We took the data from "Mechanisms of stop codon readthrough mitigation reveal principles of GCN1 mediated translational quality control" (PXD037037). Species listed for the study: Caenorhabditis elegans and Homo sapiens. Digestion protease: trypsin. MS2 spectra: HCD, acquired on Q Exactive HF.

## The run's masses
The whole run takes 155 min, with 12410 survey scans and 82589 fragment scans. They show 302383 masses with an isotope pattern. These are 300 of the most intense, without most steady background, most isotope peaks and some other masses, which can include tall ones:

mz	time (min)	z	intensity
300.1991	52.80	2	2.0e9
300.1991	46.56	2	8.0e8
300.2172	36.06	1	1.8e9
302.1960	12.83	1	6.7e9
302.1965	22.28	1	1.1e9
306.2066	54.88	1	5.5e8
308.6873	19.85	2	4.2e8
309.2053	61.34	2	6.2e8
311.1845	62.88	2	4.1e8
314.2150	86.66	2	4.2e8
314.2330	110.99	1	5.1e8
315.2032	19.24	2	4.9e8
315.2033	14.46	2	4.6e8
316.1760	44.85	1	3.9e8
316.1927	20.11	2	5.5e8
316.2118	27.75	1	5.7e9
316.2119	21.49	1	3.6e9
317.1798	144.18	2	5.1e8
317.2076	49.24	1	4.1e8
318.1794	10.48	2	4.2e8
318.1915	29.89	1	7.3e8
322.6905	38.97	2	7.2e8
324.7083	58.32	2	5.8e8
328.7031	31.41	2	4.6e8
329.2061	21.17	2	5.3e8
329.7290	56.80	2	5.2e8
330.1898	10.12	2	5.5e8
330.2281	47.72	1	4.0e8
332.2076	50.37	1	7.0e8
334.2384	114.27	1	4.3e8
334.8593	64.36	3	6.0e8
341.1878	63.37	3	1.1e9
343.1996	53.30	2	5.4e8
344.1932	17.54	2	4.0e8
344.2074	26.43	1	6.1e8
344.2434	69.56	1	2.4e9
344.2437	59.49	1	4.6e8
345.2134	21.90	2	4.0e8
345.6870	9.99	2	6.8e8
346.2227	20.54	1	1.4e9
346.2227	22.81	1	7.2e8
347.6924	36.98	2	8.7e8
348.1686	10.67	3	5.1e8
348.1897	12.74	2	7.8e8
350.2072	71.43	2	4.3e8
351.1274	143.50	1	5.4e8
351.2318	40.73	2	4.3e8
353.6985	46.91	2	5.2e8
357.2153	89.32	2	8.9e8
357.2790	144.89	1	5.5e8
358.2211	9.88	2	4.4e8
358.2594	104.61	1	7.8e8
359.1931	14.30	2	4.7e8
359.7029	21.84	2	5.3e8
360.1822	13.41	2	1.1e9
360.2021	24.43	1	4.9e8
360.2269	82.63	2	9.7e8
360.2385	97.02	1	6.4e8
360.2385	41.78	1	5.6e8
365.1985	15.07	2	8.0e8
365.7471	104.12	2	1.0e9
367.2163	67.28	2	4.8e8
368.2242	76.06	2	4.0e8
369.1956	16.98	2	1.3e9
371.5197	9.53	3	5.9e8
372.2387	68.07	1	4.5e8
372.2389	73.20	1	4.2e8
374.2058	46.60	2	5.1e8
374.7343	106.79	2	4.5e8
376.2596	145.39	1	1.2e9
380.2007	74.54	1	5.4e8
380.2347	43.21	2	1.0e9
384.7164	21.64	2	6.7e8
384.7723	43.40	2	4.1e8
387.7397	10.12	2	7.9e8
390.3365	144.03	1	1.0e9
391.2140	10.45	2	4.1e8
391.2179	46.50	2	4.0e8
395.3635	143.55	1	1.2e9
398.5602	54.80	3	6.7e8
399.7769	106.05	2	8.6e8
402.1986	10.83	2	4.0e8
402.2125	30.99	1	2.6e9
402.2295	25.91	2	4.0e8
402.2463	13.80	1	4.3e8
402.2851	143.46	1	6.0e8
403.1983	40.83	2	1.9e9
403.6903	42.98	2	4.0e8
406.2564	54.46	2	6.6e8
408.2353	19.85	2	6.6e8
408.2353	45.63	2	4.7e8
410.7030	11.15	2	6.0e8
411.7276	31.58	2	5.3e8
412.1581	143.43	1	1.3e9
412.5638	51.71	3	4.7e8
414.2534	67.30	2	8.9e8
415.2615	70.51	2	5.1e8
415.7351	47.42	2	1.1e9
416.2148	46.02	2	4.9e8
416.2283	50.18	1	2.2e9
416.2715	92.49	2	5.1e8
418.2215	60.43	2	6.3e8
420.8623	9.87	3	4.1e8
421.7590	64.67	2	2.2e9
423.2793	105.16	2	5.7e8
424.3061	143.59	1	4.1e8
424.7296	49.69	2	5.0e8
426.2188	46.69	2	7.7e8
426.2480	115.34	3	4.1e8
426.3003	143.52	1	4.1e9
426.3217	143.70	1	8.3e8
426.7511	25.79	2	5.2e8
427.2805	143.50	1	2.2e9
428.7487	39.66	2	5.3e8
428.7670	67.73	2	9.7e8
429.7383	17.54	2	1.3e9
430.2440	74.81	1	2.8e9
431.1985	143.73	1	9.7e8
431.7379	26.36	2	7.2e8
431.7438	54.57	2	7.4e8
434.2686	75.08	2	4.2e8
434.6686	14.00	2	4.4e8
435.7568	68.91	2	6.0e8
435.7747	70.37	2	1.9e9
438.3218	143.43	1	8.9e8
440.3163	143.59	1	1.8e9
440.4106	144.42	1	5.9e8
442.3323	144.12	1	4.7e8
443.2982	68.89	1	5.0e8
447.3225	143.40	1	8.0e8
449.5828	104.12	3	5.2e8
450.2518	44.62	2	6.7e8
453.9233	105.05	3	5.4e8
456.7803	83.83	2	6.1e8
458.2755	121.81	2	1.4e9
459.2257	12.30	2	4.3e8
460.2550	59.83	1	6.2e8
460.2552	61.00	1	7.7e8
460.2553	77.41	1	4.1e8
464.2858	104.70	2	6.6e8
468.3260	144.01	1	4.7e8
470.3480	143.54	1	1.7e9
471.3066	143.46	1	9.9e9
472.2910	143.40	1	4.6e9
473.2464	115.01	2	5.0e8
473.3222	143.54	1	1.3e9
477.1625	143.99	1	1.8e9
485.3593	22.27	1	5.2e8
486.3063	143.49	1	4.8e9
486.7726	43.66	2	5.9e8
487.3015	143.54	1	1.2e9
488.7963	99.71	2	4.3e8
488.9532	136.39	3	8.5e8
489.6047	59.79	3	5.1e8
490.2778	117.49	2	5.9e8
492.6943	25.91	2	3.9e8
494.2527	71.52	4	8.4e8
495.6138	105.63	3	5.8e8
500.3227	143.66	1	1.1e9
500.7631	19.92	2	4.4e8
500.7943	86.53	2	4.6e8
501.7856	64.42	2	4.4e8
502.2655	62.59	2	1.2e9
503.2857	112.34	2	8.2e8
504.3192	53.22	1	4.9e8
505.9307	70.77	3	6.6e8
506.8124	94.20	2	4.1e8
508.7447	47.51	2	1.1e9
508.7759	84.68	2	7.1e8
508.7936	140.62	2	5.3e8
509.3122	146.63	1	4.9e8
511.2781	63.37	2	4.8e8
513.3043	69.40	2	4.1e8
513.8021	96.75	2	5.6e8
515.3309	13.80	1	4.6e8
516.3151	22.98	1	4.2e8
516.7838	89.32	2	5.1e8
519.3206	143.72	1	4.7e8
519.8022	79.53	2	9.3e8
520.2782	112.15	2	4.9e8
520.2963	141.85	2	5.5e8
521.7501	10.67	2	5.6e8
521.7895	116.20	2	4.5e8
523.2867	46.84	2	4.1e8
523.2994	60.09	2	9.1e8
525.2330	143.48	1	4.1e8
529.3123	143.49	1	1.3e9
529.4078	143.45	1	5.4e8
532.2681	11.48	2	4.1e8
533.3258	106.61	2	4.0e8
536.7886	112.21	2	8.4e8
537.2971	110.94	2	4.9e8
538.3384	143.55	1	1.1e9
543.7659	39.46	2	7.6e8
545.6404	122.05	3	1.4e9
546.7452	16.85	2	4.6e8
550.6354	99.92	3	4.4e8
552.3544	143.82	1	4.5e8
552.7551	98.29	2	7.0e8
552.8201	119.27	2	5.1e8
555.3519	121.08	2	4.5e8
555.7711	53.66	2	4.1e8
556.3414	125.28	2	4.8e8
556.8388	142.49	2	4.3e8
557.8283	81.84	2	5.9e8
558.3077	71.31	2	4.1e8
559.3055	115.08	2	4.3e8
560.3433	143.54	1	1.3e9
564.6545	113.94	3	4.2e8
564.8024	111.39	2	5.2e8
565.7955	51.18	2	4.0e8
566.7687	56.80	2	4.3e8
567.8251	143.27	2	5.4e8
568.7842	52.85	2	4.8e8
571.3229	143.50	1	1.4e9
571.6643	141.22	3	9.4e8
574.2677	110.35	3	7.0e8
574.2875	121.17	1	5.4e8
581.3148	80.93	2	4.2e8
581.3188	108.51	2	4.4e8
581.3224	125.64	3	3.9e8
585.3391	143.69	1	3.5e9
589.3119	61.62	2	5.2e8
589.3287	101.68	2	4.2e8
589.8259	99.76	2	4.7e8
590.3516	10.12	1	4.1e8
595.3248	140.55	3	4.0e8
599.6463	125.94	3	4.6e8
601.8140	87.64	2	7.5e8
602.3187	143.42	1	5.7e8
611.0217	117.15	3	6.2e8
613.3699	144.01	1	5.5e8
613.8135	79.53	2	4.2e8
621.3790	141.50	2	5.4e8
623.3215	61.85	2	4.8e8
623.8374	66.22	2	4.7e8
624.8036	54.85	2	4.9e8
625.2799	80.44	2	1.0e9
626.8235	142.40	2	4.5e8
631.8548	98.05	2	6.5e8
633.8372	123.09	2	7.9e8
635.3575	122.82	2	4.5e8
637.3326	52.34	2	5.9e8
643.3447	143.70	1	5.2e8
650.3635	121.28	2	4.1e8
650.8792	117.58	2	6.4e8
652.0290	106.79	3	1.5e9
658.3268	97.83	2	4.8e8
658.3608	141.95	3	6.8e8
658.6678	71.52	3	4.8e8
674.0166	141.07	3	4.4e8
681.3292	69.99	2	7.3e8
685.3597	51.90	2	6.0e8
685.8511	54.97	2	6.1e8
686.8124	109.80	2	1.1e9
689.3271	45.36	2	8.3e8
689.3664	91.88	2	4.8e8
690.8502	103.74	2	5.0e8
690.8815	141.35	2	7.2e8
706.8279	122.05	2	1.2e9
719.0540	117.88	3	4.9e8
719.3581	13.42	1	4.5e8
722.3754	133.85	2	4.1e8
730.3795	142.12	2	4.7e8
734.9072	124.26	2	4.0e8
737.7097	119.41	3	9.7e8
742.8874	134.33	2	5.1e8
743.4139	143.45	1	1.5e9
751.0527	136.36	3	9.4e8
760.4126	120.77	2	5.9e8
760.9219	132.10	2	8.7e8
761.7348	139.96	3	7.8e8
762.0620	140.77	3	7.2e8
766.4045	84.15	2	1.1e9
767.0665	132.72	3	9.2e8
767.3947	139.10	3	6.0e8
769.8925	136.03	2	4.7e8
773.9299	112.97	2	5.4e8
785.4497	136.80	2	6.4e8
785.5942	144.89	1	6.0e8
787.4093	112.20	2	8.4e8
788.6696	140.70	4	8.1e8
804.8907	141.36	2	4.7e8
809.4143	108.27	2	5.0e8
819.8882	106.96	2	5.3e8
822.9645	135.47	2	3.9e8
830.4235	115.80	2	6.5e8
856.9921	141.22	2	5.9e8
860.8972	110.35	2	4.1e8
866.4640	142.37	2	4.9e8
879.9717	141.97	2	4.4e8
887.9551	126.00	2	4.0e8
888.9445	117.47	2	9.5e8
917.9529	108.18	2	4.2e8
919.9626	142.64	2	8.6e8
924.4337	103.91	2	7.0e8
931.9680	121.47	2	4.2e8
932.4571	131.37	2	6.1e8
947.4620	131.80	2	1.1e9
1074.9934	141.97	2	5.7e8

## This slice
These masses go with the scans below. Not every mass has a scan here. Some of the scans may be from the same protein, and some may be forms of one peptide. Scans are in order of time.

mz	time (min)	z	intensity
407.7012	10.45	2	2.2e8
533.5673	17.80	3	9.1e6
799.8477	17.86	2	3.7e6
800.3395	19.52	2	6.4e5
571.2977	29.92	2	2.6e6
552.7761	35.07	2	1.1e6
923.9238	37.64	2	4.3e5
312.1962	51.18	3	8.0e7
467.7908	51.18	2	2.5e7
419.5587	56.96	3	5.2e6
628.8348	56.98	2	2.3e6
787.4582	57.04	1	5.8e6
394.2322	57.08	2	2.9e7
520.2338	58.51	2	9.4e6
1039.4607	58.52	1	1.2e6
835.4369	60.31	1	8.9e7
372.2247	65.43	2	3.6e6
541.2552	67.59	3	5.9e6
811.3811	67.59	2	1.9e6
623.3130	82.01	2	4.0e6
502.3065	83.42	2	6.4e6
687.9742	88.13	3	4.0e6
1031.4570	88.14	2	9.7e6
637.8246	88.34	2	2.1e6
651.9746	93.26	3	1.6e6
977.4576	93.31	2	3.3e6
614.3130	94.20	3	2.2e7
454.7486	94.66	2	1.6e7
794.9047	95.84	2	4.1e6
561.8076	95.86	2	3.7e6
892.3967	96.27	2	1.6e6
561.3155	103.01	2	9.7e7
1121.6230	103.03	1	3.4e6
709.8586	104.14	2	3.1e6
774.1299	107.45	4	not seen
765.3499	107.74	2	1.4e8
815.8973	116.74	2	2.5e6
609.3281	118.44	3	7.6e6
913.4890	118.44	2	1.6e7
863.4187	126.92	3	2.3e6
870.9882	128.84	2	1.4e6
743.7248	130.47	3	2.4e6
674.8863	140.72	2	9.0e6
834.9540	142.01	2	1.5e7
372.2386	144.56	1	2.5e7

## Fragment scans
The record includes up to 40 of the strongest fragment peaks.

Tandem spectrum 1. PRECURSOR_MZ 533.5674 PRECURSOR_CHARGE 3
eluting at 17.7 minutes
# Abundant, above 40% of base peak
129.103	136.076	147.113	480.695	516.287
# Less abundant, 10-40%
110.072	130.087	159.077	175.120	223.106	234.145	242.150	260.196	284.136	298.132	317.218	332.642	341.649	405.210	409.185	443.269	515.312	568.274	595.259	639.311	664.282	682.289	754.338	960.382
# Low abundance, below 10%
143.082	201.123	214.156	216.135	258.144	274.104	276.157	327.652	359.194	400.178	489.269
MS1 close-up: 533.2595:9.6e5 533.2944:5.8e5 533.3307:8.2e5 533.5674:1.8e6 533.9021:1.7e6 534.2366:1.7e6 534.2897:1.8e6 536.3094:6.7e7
Best hit: HRDGESYDAYGNSK, probability 99%
From: SXP/RAL-2 family protein Ani s 5-like cation-binding domain-containing protein (srlf-7, Q18577)
Assigned peaks: imm. H 110.072; y1-H2O 129.103; y1-NH3 130.087; imm. Y 136.076; y1 147.113; y2-H2O 216.135; y2 234.145; int(GES) 274.104; b2-H2O 276.157; b5^2 298.132; b6-H2O^2 332.642; b6^2 341.649; y4 405.210; b8^2 480.695; y5 568.274; b5 595.259; y6 639.311; b6-H2O 664.282; b6 682.289; y7 754.338; b8 960.382

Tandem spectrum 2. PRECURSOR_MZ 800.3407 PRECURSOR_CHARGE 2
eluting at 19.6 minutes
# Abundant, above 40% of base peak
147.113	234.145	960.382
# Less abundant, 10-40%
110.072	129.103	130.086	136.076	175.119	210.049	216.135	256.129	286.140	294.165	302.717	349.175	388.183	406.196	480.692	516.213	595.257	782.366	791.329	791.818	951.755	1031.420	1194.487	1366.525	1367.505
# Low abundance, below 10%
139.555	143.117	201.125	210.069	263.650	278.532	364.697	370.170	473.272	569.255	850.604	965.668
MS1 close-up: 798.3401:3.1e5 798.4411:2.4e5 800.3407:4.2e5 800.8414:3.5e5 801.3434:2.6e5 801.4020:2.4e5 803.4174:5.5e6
Relative to scan 1, the neutral mass is about 0.99 Da heavier. Shared peaks include that scan's b5, b8, b8^2, y1 and y2. Shifted by that mass: that scan's y4 to 406.196, y5 to 569.255.
Best hit: HRDGESYDAYGN(deam)SK, probability 99%
From: SXP/RAL-2 family protein Ani s 5-like cation-binding domain-containing protein (srlf-7, Q18577)
Assigned peaks: imm. H 110.072; y1-H2O 129.103; y1-NH3 130.086; imm. Y 136.076; y1 147.113; y2-H2O 216.135; y2 234.145; b2 294.165; y3 349.175; y4-H2O 388.183; y4 406.196; b8^2 480.692; b9^2 516.213; y5 569.255; b5 595.257; prec-H2O^2 791.329; prec-NH3^2 791.818; b8 960.382; b9 1031.420; b10 1194.487; b12 1366.525

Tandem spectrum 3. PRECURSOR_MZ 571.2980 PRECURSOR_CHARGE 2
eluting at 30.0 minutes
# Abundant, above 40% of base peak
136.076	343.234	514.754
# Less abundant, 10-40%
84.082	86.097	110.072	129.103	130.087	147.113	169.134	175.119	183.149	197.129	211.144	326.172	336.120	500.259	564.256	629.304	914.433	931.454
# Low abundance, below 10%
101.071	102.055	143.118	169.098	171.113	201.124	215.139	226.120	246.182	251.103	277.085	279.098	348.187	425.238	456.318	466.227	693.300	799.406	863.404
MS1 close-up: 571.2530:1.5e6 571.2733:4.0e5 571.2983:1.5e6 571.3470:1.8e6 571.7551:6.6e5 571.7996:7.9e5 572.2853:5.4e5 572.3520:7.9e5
Best hit: IPPANSVDSNK, probability 90%
From: DUF19 domain-containing protein (CELE_F54F7.3, Q20790)
Assigned peaks: imm. K-NH3 84.082; imm. L/I 86.097; y1-H2O 129.103; y1-NH3 130.087; y1 147.113; a2 183.149; b2 211.144; y3 348.187; y9^2 466.227; y10^2 514.754; y9 931.454

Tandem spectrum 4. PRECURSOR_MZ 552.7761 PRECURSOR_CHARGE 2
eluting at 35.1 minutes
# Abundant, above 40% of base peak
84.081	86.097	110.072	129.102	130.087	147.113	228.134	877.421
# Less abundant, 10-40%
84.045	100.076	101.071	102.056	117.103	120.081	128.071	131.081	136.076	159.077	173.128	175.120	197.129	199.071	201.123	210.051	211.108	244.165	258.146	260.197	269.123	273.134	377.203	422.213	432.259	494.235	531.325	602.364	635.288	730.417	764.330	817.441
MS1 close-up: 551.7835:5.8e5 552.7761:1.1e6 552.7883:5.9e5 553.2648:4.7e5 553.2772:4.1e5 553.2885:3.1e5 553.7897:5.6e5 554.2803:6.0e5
Best hit: VQLEEETEK, probability 99%
From: Cilia- and flagella-associated protein 157 (CELE_Y45G5AM.7, Q95XJ5)
Assigned peaks: imm. E-H2O 84.045; imm. K-NH3 84.081; imm. L/I 86.097; imm. Q 101.071; imm. E 102.056; y1-H2O 129.102; y1-NH3 130.087; y1 147.113; b2-NH3 211.108; b2 228.134; y2-H2O 258.146; y3 377.203; y8-H2O^2 494.235; y5 635.288; y6 764.330; y7 877.421
Likely interfering peptide: ESASQAVGTVR, 2+, precursor 552.79. Ions: y1 175.120; y4 432.259; y5 531.325; y6 602.364; y7 730.417

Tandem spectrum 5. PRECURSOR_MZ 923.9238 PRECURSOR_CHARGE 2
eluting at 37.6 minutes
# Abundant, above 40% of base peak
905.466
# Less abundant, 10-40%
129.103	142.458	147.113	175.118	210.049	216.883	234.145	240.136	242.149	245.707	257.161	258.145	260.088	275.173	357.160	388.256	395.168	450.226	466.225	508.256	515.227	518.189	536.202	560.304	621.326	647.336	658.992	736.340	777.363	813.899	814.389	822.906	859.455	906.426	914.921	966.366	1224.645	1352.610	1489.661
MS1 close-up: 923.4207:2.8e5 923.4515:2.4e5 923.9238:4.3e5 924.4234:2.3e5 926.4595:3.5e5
Best hit: C(cam)PVHSSALEENATESSK as its M+1 isotope, probability 80%; other, probability 20%
From: Odorant response abnormal protein 4 (odr-4, Q8I7F8), if the peptide is right
Assigned peaks: y1-H2O 129.103; y1 147.113; y2 234.145; b3 357.160; y4 450.226; y7 736.340; prec-NH3^2 914.921; y13 1352.610; y14 1489.661

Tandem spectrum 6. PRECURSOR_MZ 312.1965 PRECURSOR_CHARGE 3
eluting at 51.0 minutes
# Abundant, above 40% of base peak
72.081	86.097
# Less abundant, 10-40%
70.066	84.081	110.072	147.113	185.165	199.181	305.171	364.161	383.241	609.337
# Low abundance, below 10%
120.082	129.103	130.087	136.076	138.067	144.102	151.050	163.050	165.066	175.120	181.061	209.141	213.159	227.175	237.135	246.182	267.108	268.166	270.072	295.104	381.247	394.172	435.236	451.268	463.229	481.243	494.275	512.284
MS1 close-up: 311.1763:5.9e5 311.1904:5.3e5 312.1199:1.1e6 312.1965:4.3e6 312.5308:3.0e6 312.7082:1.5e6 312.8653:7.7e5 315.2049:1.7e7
Best hit: VLLPEHVK, probability 99%
From: Dolichyl-diphosphooligosaccharide--protein glycosyltransferase subunit 1 (ribo-1, Q9GZH4)
Assigned peaks: imm. P 70.066; imm. V 72.081; imm. K-NH3 84.081; imm. L/I 86.097; imm. H 110.072; y1-H2O 129.103; y1-NH3 130.087; y1 147.113; a2 185.165; int(LL-CO) 199.181; int(HV-CO) 209.141; b2 213.159; int(LL) 227.175; int(HV) 237.135; y2 246.182; int(EH) 267.108; y5^2 305.171; int(PEH) 364.161; y3 383.241; int(PEHV) 463.229; y4-H2O 494.275; y4 512.284; y5 609.337

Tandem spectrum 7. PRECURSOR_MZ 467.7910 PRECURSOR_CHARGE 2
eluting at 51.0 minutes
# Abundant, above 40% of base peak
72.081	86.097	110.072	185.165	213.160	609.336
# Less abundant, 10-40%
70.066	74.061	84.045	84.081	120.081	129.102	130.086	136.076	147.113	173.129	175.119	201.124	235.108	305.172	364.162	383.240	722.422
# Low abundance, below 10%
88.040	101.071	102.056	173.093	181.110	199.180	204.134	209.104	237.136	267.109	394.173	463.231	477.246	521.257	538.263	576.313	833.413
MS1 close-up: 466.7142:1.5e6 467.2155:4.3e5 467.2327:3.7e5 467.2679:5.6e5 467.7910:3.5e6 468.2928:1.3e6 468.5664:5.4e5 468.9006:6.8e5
The same neutral mass as scan 6, at another charge and at about the same time. The peaks in common include scan 6's b2, y1, y3, y5 and y5^2.
Best hit: VLLPEHVK, probability 95%
From: Dolichyl-diphosphooligosaccharide--protein glycosyltransferase subunit 1 (ribo-1, Q9GZH4)
Assigned peaks: imm. P 70.066; imm. V 72.081; imm. E-H2O 84.045; imm. K-NH3 84.081; imm. L/I 86.097; imm. E 102.056; imm. H 110.072; y1-H2O 129.102; y1-NH3 130.086; y1 147.113; a2 185.165; b2 213.160; int(HV) 237.136; int(EH) 267.109; y5^2 305.172; int(PEH) 364.162; y3 383.240; int(PEHV) 463.231; int(LPEH) 477.246; y5 609.336; y6 722.422

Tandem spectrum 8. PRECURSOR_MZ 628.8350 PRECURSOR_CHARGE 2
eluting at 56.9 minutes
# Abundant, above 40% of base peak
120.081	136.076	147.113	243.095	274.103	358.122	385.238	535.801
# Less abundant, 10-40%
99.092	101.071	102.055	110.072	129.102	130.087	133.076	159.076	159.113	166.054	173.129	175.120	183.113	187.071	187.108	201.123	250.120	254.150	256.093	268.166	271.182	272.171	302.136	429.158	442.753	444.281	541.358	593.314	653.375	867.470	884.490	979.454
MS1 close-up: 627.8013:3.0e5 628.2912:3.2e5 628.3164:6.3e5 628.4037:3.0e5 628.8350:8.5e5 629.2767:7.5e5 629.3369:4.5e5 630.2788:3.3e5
Best hit: ADSVDVEIRPR, probability 99%
From: Dolichyl-diphosphooligosaccharide--protein glycosyltransferase subunit 1 (ribo-1, Q9GZH4)
Assigned peaks: imm. E 102.055; a2 159.076; int(SV-CO) 159.113; y1 175.120; b2 187.071; int(SV) 187.108; b3-H2O 256.093; y2 272.171; b3 274.103; int(DSV) 302.136; y6^2 385.238; y7^2 442.753; y9^2 535.801; y4 541.358; y10^2 593.314; y5-NH3 653.375; y7-NH3 867.470; y7 884.490

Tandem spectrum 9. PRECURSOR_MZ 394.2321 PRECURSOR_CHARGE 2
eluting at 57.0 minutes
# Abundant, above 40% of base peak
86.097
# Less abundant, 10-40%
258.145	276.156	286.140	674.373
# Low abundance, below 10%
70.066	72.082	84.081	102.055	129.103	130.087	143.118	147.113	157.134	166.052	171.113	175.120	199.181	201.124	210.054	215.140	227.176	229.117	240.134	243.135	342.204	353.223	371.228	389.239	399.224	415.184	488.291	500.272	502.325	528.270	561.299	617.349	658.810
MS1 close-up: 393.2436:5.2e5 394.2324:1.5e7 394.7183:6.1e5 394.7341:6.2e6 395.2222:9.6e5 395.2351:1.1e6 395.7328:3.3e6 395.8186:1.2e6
Best hit: LGDLIEK, probability 95%
From: SXP/RAL-2 family protein Ani s 5-like cation-binding domain-containing protein (srlf-7, Q18577)
Assigned peaks: imm. K-NH3 84.081; imm. L/I 86.097; imm. E 102.055; y1-H2O 129.103; y1-NH3 130.087; a2 143.118; y1 147.113; b2 171.113; int(LI-CO) 199.181; int(DL-CO) 201.124; int(IE-CO) 215.140; int(LI) 227.176; int(DL) 229.117; int(IE) 243.135; a3 258.145; y2 276.156; b3 286.140; int(DLI) 342.204; y3-H2O 371.228; y3 389.239; b4 399.224; y4 502.325; y5 617.349; y6 674.373

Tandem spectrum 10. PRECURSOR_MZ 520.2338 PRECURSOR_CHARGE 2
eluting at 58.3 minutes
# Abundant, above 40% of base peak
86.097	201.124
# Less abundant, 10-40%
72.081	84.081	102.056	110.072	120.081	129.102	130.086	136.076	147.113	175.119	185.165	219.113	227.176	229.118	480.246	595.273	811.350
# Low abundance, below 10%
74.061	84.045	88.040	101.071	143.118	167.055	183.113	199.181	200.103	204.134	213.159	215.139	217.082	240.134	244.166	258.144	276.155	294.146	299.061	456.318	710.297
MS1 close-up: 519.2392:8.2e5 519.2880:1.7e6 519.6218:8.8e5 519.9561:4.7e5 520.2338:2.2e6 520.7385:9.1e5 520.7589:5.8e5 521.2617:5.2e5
Best hit: DLTDN(deam)GFEK, probability 99%
From: GyrI-like small molecule binding domain-containing protein (CELE_T24H7.9, Q7JPE4)
Assigned peaks: imm. T 74.061; imm. E-H2O 84.045; imm. K-NH3 84.081; imm. L/I 86.097; a1 88.040; imm. E 102.056; imm. F 120.081; y1-H2O 129.102; y1-NH3 130.086; y1 147.113; a2 201.124; int(LT) 215.139; int(TD) 217.082; b2 229.118; y2-H2O 258.144; y2 276.155; y4 480.246; y5 595.273; y6 710.297; y7 811.350

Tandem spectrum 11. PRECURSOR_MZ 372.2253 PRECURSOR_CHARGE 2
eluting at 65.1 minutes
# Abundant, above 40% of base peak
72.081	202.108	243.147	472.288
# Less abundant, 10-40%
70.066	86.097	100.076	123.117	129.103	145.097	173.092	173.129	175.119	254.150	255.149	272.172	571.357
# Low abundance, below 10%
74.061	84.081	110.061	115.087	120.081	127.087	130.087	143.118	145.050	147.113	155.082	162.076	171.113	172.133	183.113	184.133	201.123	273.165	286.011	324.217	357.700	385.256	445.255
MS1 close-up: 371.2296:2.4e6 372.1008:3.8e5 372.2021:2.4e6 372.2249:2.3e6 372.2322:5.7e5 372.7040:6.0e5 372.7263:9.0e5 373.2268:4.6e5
Best hit: ATSVLPR, probability 30%; ATVSLPR, probability 10%; other, probability 60%
The order of two neighbouring residues is in doubt.
From: Spermatogenesis-associated protein 7 (SPATA7, Q9P0W8, Homo sapiens), if the peptide is right
Assigned peaks for the leading candidate: imm. P 70.066; imm. V 72.081; imm. T 74.061; imm. L/I 86.097; a2 145.097; b2-H2O 155.082; b2 173.092; y1 175.119; y2-NH3 255.149; y2 272.172; y3 385.256; y5 571.357

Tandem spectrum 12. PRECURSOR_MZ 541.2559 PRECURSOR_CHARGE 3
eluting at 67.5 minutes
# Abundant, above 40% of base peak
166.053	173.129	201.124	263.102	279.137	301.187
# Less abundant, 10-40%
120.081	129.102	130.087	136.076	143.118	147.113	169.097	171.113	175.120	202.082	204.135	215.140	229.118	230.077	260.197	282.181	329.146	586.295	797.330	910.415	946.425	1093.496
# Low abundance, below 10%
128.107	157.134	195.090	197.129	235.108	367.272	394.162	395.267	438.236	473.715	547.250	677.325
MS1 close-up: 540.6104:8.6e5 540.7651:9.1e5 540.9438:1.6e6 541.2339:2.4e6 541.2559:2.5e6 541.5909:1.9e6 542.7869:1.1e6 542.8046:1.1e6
Best hit: TVNDVFGPDHEYTK, probability 90%
From: Aminopeptidase ltah-1.1 (ltah-1.1, G5EFT4)
Assigned peaks: imm. F 120.081; y1-H2O 129.102; y1-NH3 130.087; imm. Y 136.076; y1 147.113; a2 173.129; b2 201.124; int(VND) 329.146; int(EYT) 394.162; y8^2 473.715; y9^2 547.250; y5 677.325; y8 946.425; y9 1093.496

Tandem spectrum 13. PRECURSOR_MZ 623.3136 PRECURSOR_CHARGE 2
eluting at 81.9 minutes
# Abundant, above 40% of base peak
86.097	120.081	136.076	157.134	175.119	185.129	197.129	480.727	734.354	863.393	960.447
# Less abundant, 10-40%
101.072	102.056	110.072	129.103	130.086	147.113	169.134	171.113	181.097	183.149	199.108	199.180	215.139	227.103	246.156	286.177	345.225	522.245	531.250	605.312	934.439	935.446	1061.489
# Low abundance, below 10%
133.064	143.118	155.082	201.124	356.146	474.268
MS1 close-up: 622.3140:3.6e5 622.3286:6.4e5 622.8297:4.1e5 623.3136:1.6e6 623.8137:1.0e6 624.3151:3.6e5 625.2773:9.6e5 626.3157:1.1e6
Best hit: ALTPEEMEAVR, probability 99%
From: Odorant response abnormal protein 4 (odr-4, Q8I7F8)
Assigned peaks: imm. L/I 86.097; imm. E 102.056; int(AV-CO) 143.118; a2 157.134; int(AV) 171.113; y1 175.119; int(TP-H2O) 181.097; b2 185.129; int(LT-H2O) 197.129; int(TP) 199.108; int(LT) 215.139; int(PE) 227.103; b3 286.177; y3 345.225; int(PEE) 356.146; y4 474.268; y8^2 480.727; y9-H2O^2 522.245; y9^2 531.250; y5 605.312; y6 734.354; y7 863.393; y8 960.447; y9 1061.489

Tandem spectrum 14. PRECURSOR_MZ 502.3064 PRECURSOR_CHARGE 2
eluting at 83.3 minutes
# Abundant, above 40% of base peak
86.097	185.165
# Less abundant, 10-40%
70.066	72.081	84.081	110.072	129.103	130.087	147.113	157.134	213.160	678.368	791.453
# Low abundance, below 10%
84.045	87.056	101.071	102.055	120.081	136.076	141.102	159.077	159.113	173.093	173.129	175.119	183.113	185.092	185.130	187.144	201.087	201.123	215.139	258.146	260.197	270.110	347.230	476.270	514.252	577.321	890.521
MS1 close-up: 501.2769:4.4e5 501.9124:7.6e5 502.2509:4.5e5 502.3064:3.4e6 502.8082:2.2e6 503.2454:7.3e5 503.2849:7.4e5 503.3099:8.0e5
Best hit: LVITTESLK, probability 99%
From: Aminopeptidase ltah-1.1 (ltah-1.1, G5EFT4)
Assigned peaks: imm. V 72.081; imm. E-H2O 84.045; imm. K-NH3 84.081; imm. L/I 86.097; imm. E 102.055; y1-H2O 129.103; y1-NH3 130.087; y1 147.113; int(SL-CO) 173.129; int(SL-H2O) 183.113; a2 185.165; int(IT-CO) 187.144; int(SL) 201.123; b2 213.160; int(IT) 215.139; y2 260.197; y3 347.230; y4 476.270; y5 577.321; y6 678.368; y7 791.453; y8 890.521

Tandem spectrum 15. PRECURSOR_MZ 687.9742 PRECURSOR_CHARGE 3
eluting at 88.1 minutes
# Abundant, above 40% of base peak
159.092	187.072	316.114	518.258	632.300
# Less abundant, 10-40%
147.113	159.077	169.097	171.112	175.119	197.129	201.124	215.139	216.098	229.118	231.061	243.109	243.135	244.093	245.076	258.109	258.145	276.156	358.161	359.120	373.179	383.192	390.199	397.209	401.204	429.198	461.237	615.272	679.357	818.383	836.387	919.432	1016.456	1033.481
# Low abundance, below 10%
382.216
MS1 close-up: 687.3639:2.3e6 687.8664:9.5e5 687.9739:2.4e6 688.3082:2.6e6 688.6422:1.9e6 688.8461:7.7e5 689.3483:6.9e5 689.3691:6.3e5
Best hit: ADEILDDQENTWNGANEK, probability 99%
From: SXP/RAL-2 family protein Ani s 5-like cation-binding domain-containing protein (srlf-7, Q18577)
Assigned peaks: y1 147.113; a2 159.077; imm. W 159.092; b2 187.072; int(LD-CO) 201.124; int(EI-CO) 215.139; int(NT) 216.098; int(LD) 229.118; int(DD) 231.061; int(NGA) 243.109; int(EI) 243.135; int(DQ) 244.093; int(DE) 245.076; int(QE) 258.109; y2-H2O 258.145; y2 276.156; b3 316.114; int(DEI) 358.161; int(DDQ) 359.120; y3 390.199; a4 401.204; b4 429.198; y4 461.237; y5 518.258; y6-NH3 615.272; y6 632.300; y7 818.383; y8 919.432; y9 1033.481

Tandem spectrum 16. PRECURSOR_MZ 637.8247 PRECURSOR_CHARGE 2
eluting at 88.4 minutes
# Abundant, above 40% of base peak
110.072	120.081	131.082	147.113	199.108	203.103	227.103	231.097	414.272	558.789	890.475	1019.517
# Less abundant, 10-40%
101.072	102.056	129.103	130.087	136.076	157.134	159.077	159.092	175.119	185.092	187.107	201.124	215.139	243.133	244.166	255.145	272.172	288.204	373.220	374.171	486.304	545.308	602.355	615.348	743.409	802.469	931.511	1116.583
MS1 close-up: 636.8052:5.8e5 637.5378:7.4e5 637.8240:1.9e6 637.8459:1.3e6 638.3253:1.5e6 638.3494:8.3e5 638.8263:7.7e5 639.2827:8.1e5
Best hit: SAPEFQELTPR, probability 99%
From: CX domain-containing protein (CELE_F53C3.3, Q9TXT6)
Assigned peaks: imm. Q 101.072; imm. E 102.056; imm. F 120.081; a2 131.082; b2 159.077; y1 175.119; y2-NH3 255.145; y2 272.172; y3 373.220; int(PEF) 374.171; y4 486.304; y9^2 558.789; y5 615.348; y6 743.409; y7 890.475; y8 1019.517
Likely interfering peptide: TEIESISTPGLK, 2+, precursor 637.85. Ions: y1 147.113; b2 231.097; y4 414.272; y6 602.355; y8 802.469; y9 931.511

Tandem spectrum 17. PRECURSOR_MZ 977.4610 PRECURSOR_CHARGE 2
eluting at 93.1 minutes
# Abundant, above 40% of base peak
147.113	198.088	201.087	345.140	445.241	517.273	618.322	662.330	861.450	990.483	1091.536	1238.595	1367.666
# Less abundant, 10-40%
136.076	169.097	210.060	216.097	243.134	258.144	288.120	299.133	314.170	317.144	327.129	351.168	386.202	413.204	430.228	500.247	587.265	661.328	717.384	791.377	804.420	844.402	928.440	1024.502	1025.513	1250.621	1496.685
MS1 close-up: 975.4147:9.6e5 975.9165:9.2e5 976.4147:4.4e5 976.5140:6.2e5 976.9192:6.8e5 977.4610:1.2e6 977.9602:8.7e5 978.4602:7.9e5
Best hit: GSAELEEFTEGSVTNQQK, probability 99%
From: Phosphate transporter (pitr-3, Q17455)
Assigned peaks: y1 147.113; b3-H2O 198.088; int(AE) 201.087; b3 216.097; int(EL) 243.134; y2-NH3 258.144; int(SAE) 288.120; int(AEL) 314.170; a4 317.144; b4-H2O 327.129; b4 345.140; y3-NH3 386.202; y4-NH3 500.247; y4 517.273; b6 587.265; y5 618.322; y6 717.384; y7 804.420; y8-NH3 844.402; y8 861.450; y9 990.483; y10 1091.536; y11 1238.595; y12 1367.666; y13 1496.685

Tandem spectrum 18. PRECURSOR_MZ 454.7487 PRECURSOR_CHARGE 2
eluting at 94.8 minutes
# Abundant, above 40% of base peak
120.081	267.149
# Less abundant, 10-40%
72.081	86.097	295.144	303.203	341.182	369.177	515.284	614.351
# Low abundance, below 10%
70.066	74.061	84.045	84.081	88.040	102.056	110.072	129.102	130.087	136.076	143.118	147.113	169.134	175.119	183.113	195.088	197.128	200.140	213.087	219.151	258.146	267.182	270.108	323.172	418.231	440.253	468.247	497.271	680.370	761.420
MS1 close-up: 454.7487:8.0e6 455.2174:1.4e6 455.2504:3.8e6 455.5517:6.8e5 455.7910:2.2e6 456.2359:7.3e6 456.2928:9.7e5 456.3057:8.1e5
Best hit: FFVPDGVK, probability 99%
From: CUB-like domain-containing protein (CELE_F53C11.1, Q93765)
Assigned peaks: imm. P 70.066; imm. V 72.081; imm. K-NH3 84.081; imm. D 88.040; imm. F 120.081; y1-H2O 129.102; y1-NH3 130.087; y1 147.113; int(VP-CO) 169.134; int(VP) 197.128; int(PD) 213.087; y5^2 258.146; a2 267.149; int(PDG) 270.108; b2 295.144; y3 303.203; int(VPDG) 369.177; y4 418.231; y5-H2O 497.271; y5 515.284; y6 614.351; y7 761.420

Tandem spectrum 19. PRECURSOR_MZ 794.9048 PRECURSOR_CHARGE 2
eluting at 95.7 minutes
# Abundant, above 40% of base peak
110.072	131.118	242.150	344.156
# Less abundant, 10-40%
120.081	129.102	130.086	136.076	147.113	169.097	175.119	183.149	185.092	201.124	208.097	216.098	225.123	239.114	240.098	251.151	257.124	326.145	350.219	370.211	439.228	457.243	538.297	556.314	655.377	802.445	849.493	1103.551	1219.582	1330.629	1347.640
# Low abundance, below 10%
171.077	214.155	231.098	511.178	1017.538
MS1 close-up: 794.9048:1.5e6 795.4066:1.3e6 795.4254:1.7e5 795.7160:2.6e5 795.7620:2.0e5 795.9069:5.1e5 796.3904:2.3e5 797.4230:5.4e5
Best hit: IQQSDSQFVVLHTS, probability 99%
From: Dolichyl-diphosphooligosaccharide--protein glycosyltransferase subunit 1 (ribo-1, Q9GZH4)
Assigned peaks: imm. H 110.072; imm. F 120.081; a2 214.155; int(QS) 216.098; b2-NH3 225.123; int(HT) 239.114; b2 242.150; int(LH) 251.151; int(QQ) 257.124; y3-H2O 326.145; y3 344.156; int(VLH) 350.219; b3 370.211; b4-H2O 439.228; b4 457.243; y5-H2O 538.297; y5 556.314; y6 655.377; y7 802.445; y9 1017.538; y11 1219.582; y12-NH3 1330.629; y12 1347.640

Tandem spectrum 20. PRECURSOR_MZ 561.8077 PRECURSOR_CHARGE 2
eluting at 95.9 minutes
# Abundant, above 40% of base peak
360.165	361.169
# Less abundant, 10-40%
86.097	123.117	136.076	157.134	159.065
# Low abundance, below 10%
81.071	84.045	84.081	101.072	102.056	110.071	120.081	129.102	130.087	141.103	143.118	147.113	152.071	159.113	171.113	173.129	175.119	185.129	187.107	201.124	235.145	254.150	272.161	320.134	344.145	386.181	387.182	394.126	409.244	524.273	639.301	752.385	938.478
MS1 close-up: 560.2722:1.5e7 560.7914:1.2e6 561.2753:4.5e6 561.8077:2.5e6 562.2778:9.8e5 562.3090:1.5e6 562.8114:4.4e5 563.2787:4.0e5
Best hit: AISVLN(deam)DYVK, probability 99%
From: DUF19 domain-containing protein (CELE_F54F7.3, Q20790)
Assigned peaks: imm. K-NH3 84.081; imm. L/I 86.097; y1-H2O 129.102; y1-NH3 130.087; imm. Y 136.076; y1 147.113; a2 157.134; b2 185.129; b3-H2O 254.150; b3 272.161; int(LN(deam)D) 344.145; int(N(deam)DY) 394.126; y3 409.244; y4 524.273; y5 639.301; y6 752.385; y8 938.478

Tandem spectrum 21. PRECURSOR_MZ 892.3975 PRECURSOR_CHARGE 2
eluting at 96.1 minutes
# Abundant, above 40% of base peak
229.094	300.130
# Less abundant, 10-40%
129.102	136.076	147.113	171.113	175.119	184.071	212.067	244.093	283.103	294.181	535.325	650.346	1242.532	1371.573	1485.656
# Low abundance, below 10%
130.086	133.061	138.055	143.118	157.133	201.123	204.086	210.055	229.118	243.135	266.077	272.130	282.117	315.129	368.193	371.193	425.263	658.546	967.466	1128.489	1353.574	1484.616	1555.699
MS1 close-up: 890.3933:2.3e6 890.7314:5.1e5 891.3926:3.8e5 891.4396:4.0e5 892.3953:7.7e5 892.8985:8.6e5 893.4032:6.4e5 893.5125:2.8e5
Best hit: NNAIEN(deam)C(cam)STEDQLFK, probability 90%
From: DUF19 domain-containing protein (CELE_F54F7.3, Q20790)
Assigned peaks: y1-H2O 129.102; y1-NH3 130.086; y1 147.113; b2-NH3 212.067; b2 229.094; int(IE) 243.135; int(DQ) 244.093; b3-H2O 282.117; b3-NH3 283.103; y2 294.181; b3 300.130; y4 535.325; y5 650.346; y8 967.466; y10 1242.532; y11-H2O 1353.574; y11 1371.573; y13 1555.699

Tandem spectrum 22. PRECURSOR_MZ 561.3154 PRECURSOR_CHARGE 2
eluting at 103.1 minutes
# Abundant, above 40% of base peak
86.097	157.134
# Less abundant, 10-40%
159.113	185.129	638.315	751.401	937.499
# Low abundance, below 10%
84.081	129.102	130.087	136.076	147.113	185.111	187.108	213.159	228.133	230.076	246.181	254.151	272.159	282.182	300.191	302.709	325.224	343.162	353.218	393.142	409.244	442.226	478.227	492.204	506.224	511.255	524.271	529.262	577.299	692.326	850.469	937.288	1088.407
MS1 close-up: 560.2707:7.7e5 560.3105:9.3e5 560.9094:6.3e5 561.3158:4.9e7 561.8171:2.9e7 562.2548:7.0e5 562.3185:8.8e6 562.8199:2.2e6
Relative to scan 20, this peptide measures about 0.98 Da lighter. Recurring here: scan 20's b2, b3, y1, y3 and y4. Shifted by that mass: scan 20's y5 to 638.315, y6 to 751.401, y8 to 937.499.
Best hit: AISVLNDYVK, probability 99%
From: DUF19 domain-containing protein (CELE_F54F7.3, Q20790)
Assigned peaks: imm. K-NH3 84.081; imm. L/I 86.097; y1-H2O 129.102; y1-NH3 130.087; imm. Y 136.076; y1 147.113; a2 157.134; int(SV-CO) 159.113; b2 185.129; int(SV) 187.108; int(VL) 213.159; int(LN) 228.133; int(ND) 230.076; y2 246.181; b3-H2O 254.151; b3 272.159; int(ISV-H2O) 282.182; int(ISV) 300.191; int(LND) 343.162; b4-H2O 353.218; int(NDY) 393.142; y3 409.244; int(VLND) 442.226; int(LNDY) 506.224; y4 524.271; y5 638.315; y6 751.401; y7 850.469; y8 937.499

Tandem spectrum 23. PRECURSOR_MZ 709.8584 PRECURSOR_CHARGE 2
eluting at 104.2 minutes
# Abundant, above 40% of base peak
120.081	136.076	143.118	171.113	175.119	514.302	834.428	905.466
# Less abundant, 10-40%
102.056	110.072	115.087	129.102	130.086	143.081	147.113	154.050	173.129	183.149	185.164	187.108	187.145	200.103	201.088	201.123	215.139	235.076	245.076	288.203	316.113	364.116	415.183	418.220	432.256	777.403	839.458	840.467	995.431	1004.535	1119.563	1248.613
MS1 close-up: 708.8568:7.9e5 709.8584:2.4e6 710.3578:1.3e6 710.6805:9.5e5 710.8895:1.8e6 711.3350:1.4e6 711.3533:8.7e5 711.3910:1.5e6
Best hit: VAEDVAGPYVWGR, probability 99%
From: Aminopeptidase ltah-1.1 (ltah-1.1, G5EFT4)
Assigned peaks: imm. E 102.056; imm. Y 136.076; a2 143.118; b2 171.113; y1 175.119; int(AE) 201.088; int(ED) 245.076; int(AED) 316.113; b4 415.183; y3 418.220; y6 777.403; y7 834.428; y8 905.466; y9 1004.535; y10 1119.563; y11 1248.613

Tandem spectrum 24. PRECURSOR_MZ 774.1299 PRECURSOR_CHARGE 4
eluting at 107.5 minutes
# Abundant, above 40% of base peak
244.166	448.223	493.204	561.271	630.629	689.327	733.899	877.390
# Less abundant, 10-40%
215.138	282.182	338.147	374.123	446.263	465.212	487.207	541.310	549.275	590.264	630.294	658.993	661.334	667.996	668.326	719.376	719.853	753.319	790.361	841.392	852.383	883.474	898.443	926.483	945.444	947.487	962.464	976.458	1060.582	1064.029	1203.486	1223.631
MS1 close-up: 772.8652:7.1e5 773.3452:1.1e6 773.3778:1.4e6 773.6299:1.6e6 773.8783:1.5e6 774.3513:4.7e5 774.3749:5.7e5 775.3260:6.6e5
Best hit: AHESDVNVISWNRHEN(deam)LIVSGGDDGELK as its M+2 isotope, probability 45%; AHESDVNVISWN(deam)RHENLIVSGGDDGELK as its M+2 isotope, probability 35%; AHESDVNVISWNRHENLIVSGGDDGELK as its M+3 isotope, probability 10%
The 1 Da shift has two readings: isotope or deamidation.
From: Glutamate-rich WD repeat-containing protein 1 (grwd-1, Q9N393)
Assigned peaks for the leading candidate: b3 338.147; y4 446.263; b14^3 549.275; b16^3 630.629; b17^3 668.326; b7 753.319; y8 790.361; b8 852.383; y9 877.390; b16^2 945.444; y10 976.458; y19^2 1064.029

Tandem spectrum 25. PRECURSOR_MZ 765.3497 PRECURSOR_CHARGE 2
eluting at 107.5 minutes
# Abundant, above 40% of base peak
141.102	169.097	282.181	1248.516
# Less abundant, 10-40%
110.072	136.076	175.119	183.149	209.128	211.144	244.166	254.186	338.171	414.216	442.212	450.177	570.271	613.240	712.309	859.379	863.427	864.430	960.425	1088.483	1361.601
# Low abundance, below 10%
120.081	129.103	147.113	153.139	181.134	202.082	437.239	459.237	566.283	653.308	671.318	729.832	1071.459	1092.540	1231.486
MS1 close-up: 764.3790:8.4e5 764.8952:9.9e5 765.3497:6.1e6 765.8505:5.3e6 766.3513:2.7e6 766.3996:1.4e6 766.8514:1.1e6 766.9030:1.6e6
Best hit: not identified

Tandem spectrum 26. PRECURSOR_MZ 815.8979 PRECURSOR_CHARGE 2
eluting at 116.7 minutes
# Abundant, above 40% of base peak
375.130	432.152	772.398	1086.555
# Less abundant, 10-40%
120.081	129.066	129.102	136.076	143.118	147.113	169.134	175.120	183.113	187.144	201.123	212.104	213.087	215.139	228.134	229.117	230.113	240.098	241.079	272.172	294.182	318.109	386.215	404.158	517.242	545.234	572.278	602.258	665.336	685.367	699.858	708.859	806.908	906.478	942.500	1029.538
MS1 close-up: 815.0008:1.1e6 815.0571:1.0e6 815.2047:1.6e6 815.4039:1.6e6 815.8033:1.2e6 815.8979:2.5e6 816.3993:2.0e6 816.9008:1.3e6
Best hit: YN(-nh3)GGGIGSGISIGENPR, probability 70%; other, probability 30%
From: SXP/RAL-2 family protein Ani s 5-like cation-binding domain-containing protein (srlf-7, Q18577), if the peptide is right
Assigned peaks: imm. Y 136.076; y1 175.120; int(IS-H2O) 183.113; int(IS) 201.123; int(NP) 212.104; int(GGI) 228.134; y2 272.172; b3 318.109; b4 375.130; y3 386.215; a5 404.158; b5 432.152; a6 517.242; b6 545.234; y5 572.278; b7 602.258; y6 685.367; y7 772.398; y9 942.500; y10 1029.538; y11 1086.555

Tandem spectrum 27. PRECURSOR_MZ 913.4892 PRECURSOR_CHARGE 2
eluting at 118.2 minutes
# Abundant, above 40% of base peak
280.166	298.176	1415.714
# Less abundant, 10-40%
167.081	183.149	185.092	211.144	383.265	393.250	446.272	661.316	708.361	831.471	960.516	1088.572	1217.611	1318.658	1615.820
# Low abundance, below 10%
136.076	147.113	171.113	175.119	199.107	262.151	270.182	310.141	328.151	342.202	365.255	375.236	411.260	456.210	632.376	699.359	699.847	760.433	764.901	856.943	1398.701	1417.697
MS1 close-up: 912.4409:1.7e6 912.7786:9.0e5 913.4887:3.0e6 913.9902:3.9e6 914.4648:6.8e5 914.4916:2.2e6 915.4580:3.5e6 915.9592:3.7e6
Best hit: IPSLPTEQEAQSVALSR, probability 99%
From: CaDmium Responsive (cdr-6, G5EET3)
Assigned peaks: int(PS-H2O) 167.081; int(VA) 171.113; y1 175.119; a2 183.149; int(PS) 185.092; int(PT) 199.107; b2 211.144; y2 262.151; a3 270.182; b3-H2O 280.166; b3 298.176; int(PTE-H2O) 310.141; int(PTE) 328.151; y3 375.236; a4 383.265; b4-H2O 393.250; b4 411.260; y4 446.272; int(PTEQ) 456.210; y6 632.376; y13-H2O^2 699.359; y13-NH3^2 699.847; y13^2 708.361; y7 760.433; y14^2 764.901; y8 831.471; y16^2 856.943; y9 960.516; y10 1088.572; y11 1217.611; y12 1318.658; y13 1415.714; y15 1615.820

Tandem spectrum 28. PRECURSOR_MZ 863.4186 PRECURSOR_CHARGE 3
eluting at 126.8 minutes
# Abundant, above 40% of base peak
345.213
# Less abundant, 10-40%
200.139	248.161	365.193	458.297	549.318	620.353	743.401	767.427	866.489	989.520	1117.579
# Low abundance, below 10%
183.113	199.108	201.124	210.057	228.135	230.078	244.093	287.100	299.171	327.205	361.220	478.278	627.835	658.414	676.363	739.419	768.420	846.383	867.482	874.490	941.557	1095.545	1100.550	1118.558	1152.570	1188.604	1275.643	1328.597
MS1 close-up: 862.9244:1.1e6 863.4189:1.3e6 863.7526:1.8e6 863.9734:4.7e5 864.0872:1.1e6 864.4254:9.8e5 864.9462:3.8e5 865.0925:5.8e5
Best hit: LNHLAAFVNDGC(cam)SAQDSESLLPTK as its M+1 isotope, probability 45%; LNHLAAFVN(deam)DGC(cam)SAQDSESLLPTK, probability 40%; other, probability 15%
From: Transmembrane protein (CELE_W05F2.3, Q9TYT8)
Assigned peaks for the leading candidate: int(SL-H2O) 183.113; int(PT) 199.108; a2 200.139; int(SL) 201.124; b2 228.135; int(ND) 230.078; int(QD) 244.093; y2 248.161; int(NDG) 287.100; y3-H2O 327.205; y3 345.213; b3 365.193; y4 458.297; b4 478.278; b5 549.318; b6 620.353; y6 658.414; b7 767.427; b8 866.489; y8 874.490; y9 989.520; b10 1095.545; y10-NH3 1100.550; y10 1117.579; b11 1152.570; y11 1188.604; y12 1275.643

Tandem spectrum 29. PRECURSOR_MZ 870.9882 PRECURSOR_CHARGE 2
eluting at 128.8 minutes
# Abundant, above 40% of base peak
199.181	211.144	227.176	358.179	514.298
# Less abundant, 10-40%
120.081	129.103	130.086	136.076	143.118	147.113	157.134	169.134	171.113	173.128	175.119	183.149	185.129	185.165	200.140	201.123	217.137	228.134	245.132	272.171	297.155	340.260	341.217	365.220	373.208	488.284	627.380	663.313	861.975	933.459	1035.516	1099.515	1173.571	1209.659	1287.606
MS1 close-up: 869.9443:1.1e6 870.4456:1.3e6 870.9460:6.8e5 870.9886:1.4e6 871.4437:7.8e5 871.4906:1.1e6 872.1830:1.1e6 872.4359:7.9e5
Best hit: QPALQQFTTVLPAQAK, probability 90%
From: Dolichyl-diphosphooligosaccharide--protein glycosyltransferase subunit 1 (ribo-1, Q9GZH4)
Assigned peaks: imm. F 120.081; y1-H2O 129.103; y1-NH3 130.086; y1 147.113; y2-H2O 200.140; y2-NH3 201.123; b3 297.155; y5 514.298; y6 627.380; prec-H2O^2 861.975; b11-H2O 1209.659

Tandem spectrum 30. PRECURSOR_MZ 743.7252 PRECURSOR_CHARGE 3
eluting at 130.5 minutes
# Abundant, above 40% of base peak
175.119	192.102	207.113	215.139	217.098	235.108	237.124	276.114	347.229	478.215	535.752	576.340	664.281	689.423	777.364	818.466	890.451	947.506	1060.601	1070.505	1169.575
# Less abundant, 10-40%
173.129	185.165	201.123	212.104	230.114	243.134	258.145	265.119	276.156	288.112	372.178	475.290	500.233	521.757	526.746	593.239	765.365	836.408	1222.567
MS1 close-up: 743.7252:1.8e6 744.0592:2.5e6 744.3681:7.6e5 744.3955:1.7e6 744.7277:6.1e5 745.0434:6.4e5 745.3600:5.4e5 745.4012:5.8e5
Best hit: FSATVNHQNAVIEELTQTVK, probability 99%
From: Cilia- and flagella-associated protein 157 (CELE_Y45G5AM.7, Q95XJ5)
Assigned peaks: int(TV-CO) 173.129; int(TV) 201.123; a2 207.113; int(TQ-H2O) 212.104; int(LT) 215.139; b2-H2O 217.098; int(TQ) 230.114; b2 235.108; int(IE) 243.134; y3 347.229; int(IEE) 372.178; y4 475.290; b9^2 500.233; b10-H2O^2 526.746; b10^2 535.752; y5 576.340; y6 689.423; y7 818.466; y8 947.506; y9 1060.601; b10 1070.505; b11 1169.575

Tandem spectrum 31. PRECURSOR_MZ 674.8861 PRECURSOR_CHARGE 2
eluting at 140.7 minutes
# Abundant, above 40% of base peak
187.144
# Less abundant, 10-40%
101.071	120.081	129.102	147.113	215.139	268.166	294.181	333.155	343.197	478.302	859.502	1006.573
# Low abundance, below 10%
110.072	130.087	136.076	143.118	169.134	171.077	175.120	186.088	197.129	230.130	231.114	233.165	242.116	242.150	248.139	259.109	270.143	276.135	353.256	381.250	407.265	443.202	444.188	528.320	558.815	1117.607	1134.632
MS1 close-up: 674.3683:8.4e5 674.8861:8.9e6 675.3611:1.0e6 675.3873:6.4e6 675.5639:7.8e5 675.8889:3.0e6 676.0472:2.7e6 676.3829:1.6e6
Best hit: TIQFGQPVALFK, probability 99%
From: Glutamate-rich WD repeat-containing protein 1 (grwd-1, Q9N393)
Assigned peaks: imm. Q 101.071; imm. F 120.081; y1-H2O 129.102; y1-NH3 130.087; y1 147.113; int(GQ) 186.088; a2 187.144; b2-H2O 197.129; b2 215.139; int(IQ) 242.150; int(QF-CO) 248.139; int(PVA) 268.166; int(QF) 276.135; y2 294.181; int(QFG) 333.155; b3 343.197; int(PVAL) 381.250; y3 407.265; y4 478.302; int(PVALF) 528.320; y8 859.502; y9 1006.573; y10-NH3 1117.607; y10 1134.632

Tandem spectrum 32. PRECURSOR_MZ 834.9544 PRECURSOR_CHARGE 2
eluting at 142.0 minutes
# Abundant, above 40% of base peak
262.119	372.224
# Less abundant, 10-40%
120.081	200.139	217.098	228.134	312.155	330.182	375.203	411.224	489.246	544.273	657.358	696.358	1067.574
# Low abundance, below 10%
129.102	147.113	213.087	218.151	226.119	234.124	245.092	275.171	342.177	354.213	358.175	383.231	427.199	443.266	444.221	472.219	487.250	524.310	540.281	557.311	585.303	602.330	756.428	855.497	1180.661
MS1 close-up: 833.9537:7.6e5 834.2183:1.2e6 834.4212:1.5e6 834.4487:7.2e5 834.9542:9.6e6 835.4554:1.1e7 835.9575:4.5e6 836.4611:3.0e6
Best hit: FNINLPDVVIGDPGAK, probability 99%
From: CUB-like domain-containing protein (CELE_F53C11.1, Q93765)
Assigned peaks: imm. F 120.081; y1-H2O 129.102; y1 147.113; y2-H2O 200.139; int(PD) 213.087; y2 218.151; int(PGA) 226.119; int(NI) 228.134; a2 234.124; b2-NH3 245.092; b2 262.119; y3 275.171; int(PDV) 312.155; int(NIN) 342.177; y4-H2O 354.213; b3-NH3 358.175; y4 372.224; b3 375.203; int(PDVV) 411.224; b4-NH3 472.219; y5 487.250; b4 489.246; int(PDVVI) 524.310; y6 544.273; b5-NH3 585.303; b5 602.330; y7 657.358; y8 756.428; y9 855.497; y11 1067.574; y12 1180.661

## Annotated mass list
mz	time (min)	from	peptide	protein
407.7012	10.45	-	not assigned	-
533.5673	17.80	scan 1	HRDGESYDAYGNSK	srlf-7
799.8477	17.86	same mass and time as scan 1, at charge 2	HRDGESYDAYGNSK	srlf-7
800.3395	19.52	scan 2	HRDGESYDAYGN(deam)SK	srlf-7
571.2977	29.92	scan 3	IPPANSVDSNK	DUF19 domain-containing protein (Q20790)
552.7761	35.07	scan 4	VQLEEETEK	Cilia- and flagella-associated protein 157 (Q95XJ5)
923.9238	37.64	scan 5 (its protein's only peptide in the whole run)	C(cam)PVHSSALEENATESSK as its M+1 isotope (uncertain)	odr-4, if the peptide is right (rests on one peptide)
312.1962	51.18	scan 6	VLLPEHVK	ribo-1
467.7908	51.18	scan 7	VLLPEHVK	ribo-1
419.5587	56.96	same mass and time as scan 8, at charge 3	ADSVDVEIRPR	ribo-1
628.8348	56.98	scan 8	ADSVDVEIRPR	ribo-1
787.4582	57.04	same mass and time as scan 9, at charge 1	LGDLIEK	srlf-7
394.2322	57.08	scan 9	LGDLIEK	srlf-7
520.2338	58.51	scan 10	DLTDN(deam)GFEK	GyrI-like small molecule binding domain-containing protein (Q7JPE4)
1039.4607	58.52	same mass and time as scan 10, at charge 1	DLTDN(deam)GFEK	GyrI-like small molecule binding domain-containing protein (Q7JPE4)
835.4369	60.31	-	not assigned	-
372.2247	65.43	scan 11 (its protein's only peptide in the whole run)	ATSVLPR (only a guess)	SPATA7, if the peptide is right (rests on one peptide)
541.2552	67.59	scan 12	TVNDVFGPDHEYTK	ltah-1.1
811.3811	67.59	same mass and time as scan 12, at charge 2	TVNDVFGPDHEYTK	ltah-1.1
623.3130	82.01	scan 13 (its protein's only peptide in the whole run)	ALTPEEMEAVR	odr-4 (rests on one peptide)
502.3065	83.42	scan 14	LVITTESLK	ltah-1.1
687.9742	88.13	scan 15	ADEILDDQENTWNGANEK	srlf-7
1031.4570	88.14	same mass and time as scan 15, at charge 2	ADEILDDQENTWNGANEK	srlf-7
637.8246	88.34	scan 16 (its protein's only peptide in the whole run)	SAPEFQELTPR	CX domain-containing protein (Q9TXT6) (rests on one peptide)
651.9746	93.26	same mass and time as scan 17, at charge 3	GSAELEEFTEGSVTNQQK	pitr-3
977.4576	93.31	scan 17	GSAELEEFTEGSVTNQQK	pitr-3
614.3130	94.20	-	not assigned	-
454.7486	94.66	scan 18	FFVPDGVK	CUB-like domain-containing protein (Q93765)
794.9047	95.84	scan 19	IQQSDSQFVVLHTS	ribo-1
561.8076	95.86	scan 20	AISVLN(deam)DYVK	DUF19 domain-containing protein (Q20790)
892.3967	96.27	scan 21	NNAIEN(deam)C(cam)STEDQLFK	DUF19 domain-containing protein (Q20790)
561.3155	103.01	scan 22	AISVLNDYVK	DUF19 domain-containing protein (Q20790)
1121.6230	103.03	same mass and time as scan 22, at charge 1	AISVLNDYVK	DUF19 domain-containing protein (Q20790)
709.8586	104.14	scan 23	VAEDVAGPYVWGR	ltah-1.1
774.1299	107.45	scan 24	AHESDVNVISWNRHEN(deam)LIVSGGDDGELK as its M+2 isotope (uncertain)	grwd-1
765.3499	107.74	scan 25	not assigned	-
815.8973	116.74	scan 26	YN(-nh3)GGGIGSGISIGENPR (uncertain)	srlf-7, if the peptide is right
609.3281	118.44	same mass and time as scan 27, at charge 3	IPSLPTEQEAQSVALSR	cdr-6
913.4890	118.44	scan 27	IPSLPTEQEAQSVALSR	cdr-6
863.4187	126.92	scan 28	LNHLAAFVNDGC(cam)SAQDSESLLPTK as its M+1 isotope (modification uncertain)	Transmembrane protein (Q9TYT8)
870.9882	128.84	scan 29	QPALQQFTTVLPAQAK	ribo-1
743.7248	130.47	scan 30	FSATVNHQNAVIEELTQTVK	Cilia- and flagella-associated protein 157 (Q95XJ5)
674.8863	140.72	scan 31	TIQFGQPVALFK	grwd-1
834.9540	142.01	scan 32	FNINLPDVVIGDPGAK	CUB-like domain-containing protein (Q93765)
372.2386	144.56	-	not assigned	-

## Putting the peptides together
- Scans 1, 2, 9 and 15: 3 peptides of SXP/RAL-2 family protein Ani s 5-like cation-binding domain-containing protein (srlf-7, Q18577). These scans cover residues 113-137 and 229-242 of its 251 residues. Scan 26 may belong here too.
- Scans 3, 20, 21 and 22: 3 peptides of DUF19 domain-containing protein (CELE_F54F7.3, Q20790). These scans cover residues 29-39, 126-140 and 150-159 of its 189 residues.
- Scans 4 and 30: 2 peptides of Cilia- and flagella-associated protein 157 (CELE_Y45G5AM.7, Q95XJ5). These scans cover residues 222-230 and 292-311 of its 433 residues.
- Scans 6, 7, 8, 19 and 29: 4 peptides of Dolichyl-diphosphooligosaccharide--protein glycosyltransferase subunit 1 (ribo-1, Q9GZH4). These scans cover residues 127-140, 257-272, 292-302 and 355-362 of its 586 residues.
- Scans 12, 14 and 23: 3 peptides of Aminopeptidase ltah-1.1 (ltah-1.1, G5EFT4). These scans cover residues 90-98, 245-257 and 355-368 of its 609 residues.
- Scans 18 and 32: 2 peptides of CUB-like domain-containing protein (CELE_F53C11.1, Q93765). These scans cover residues 251-258 and 385-400 of its 494 residues.
- Scans 24 and 31: 2 peptides of Glutamate-rich WD repeat-containing protein 1 (grwd-1, Q9N393). These scans cover residues 320-347 and 353-364 of its 453 residues.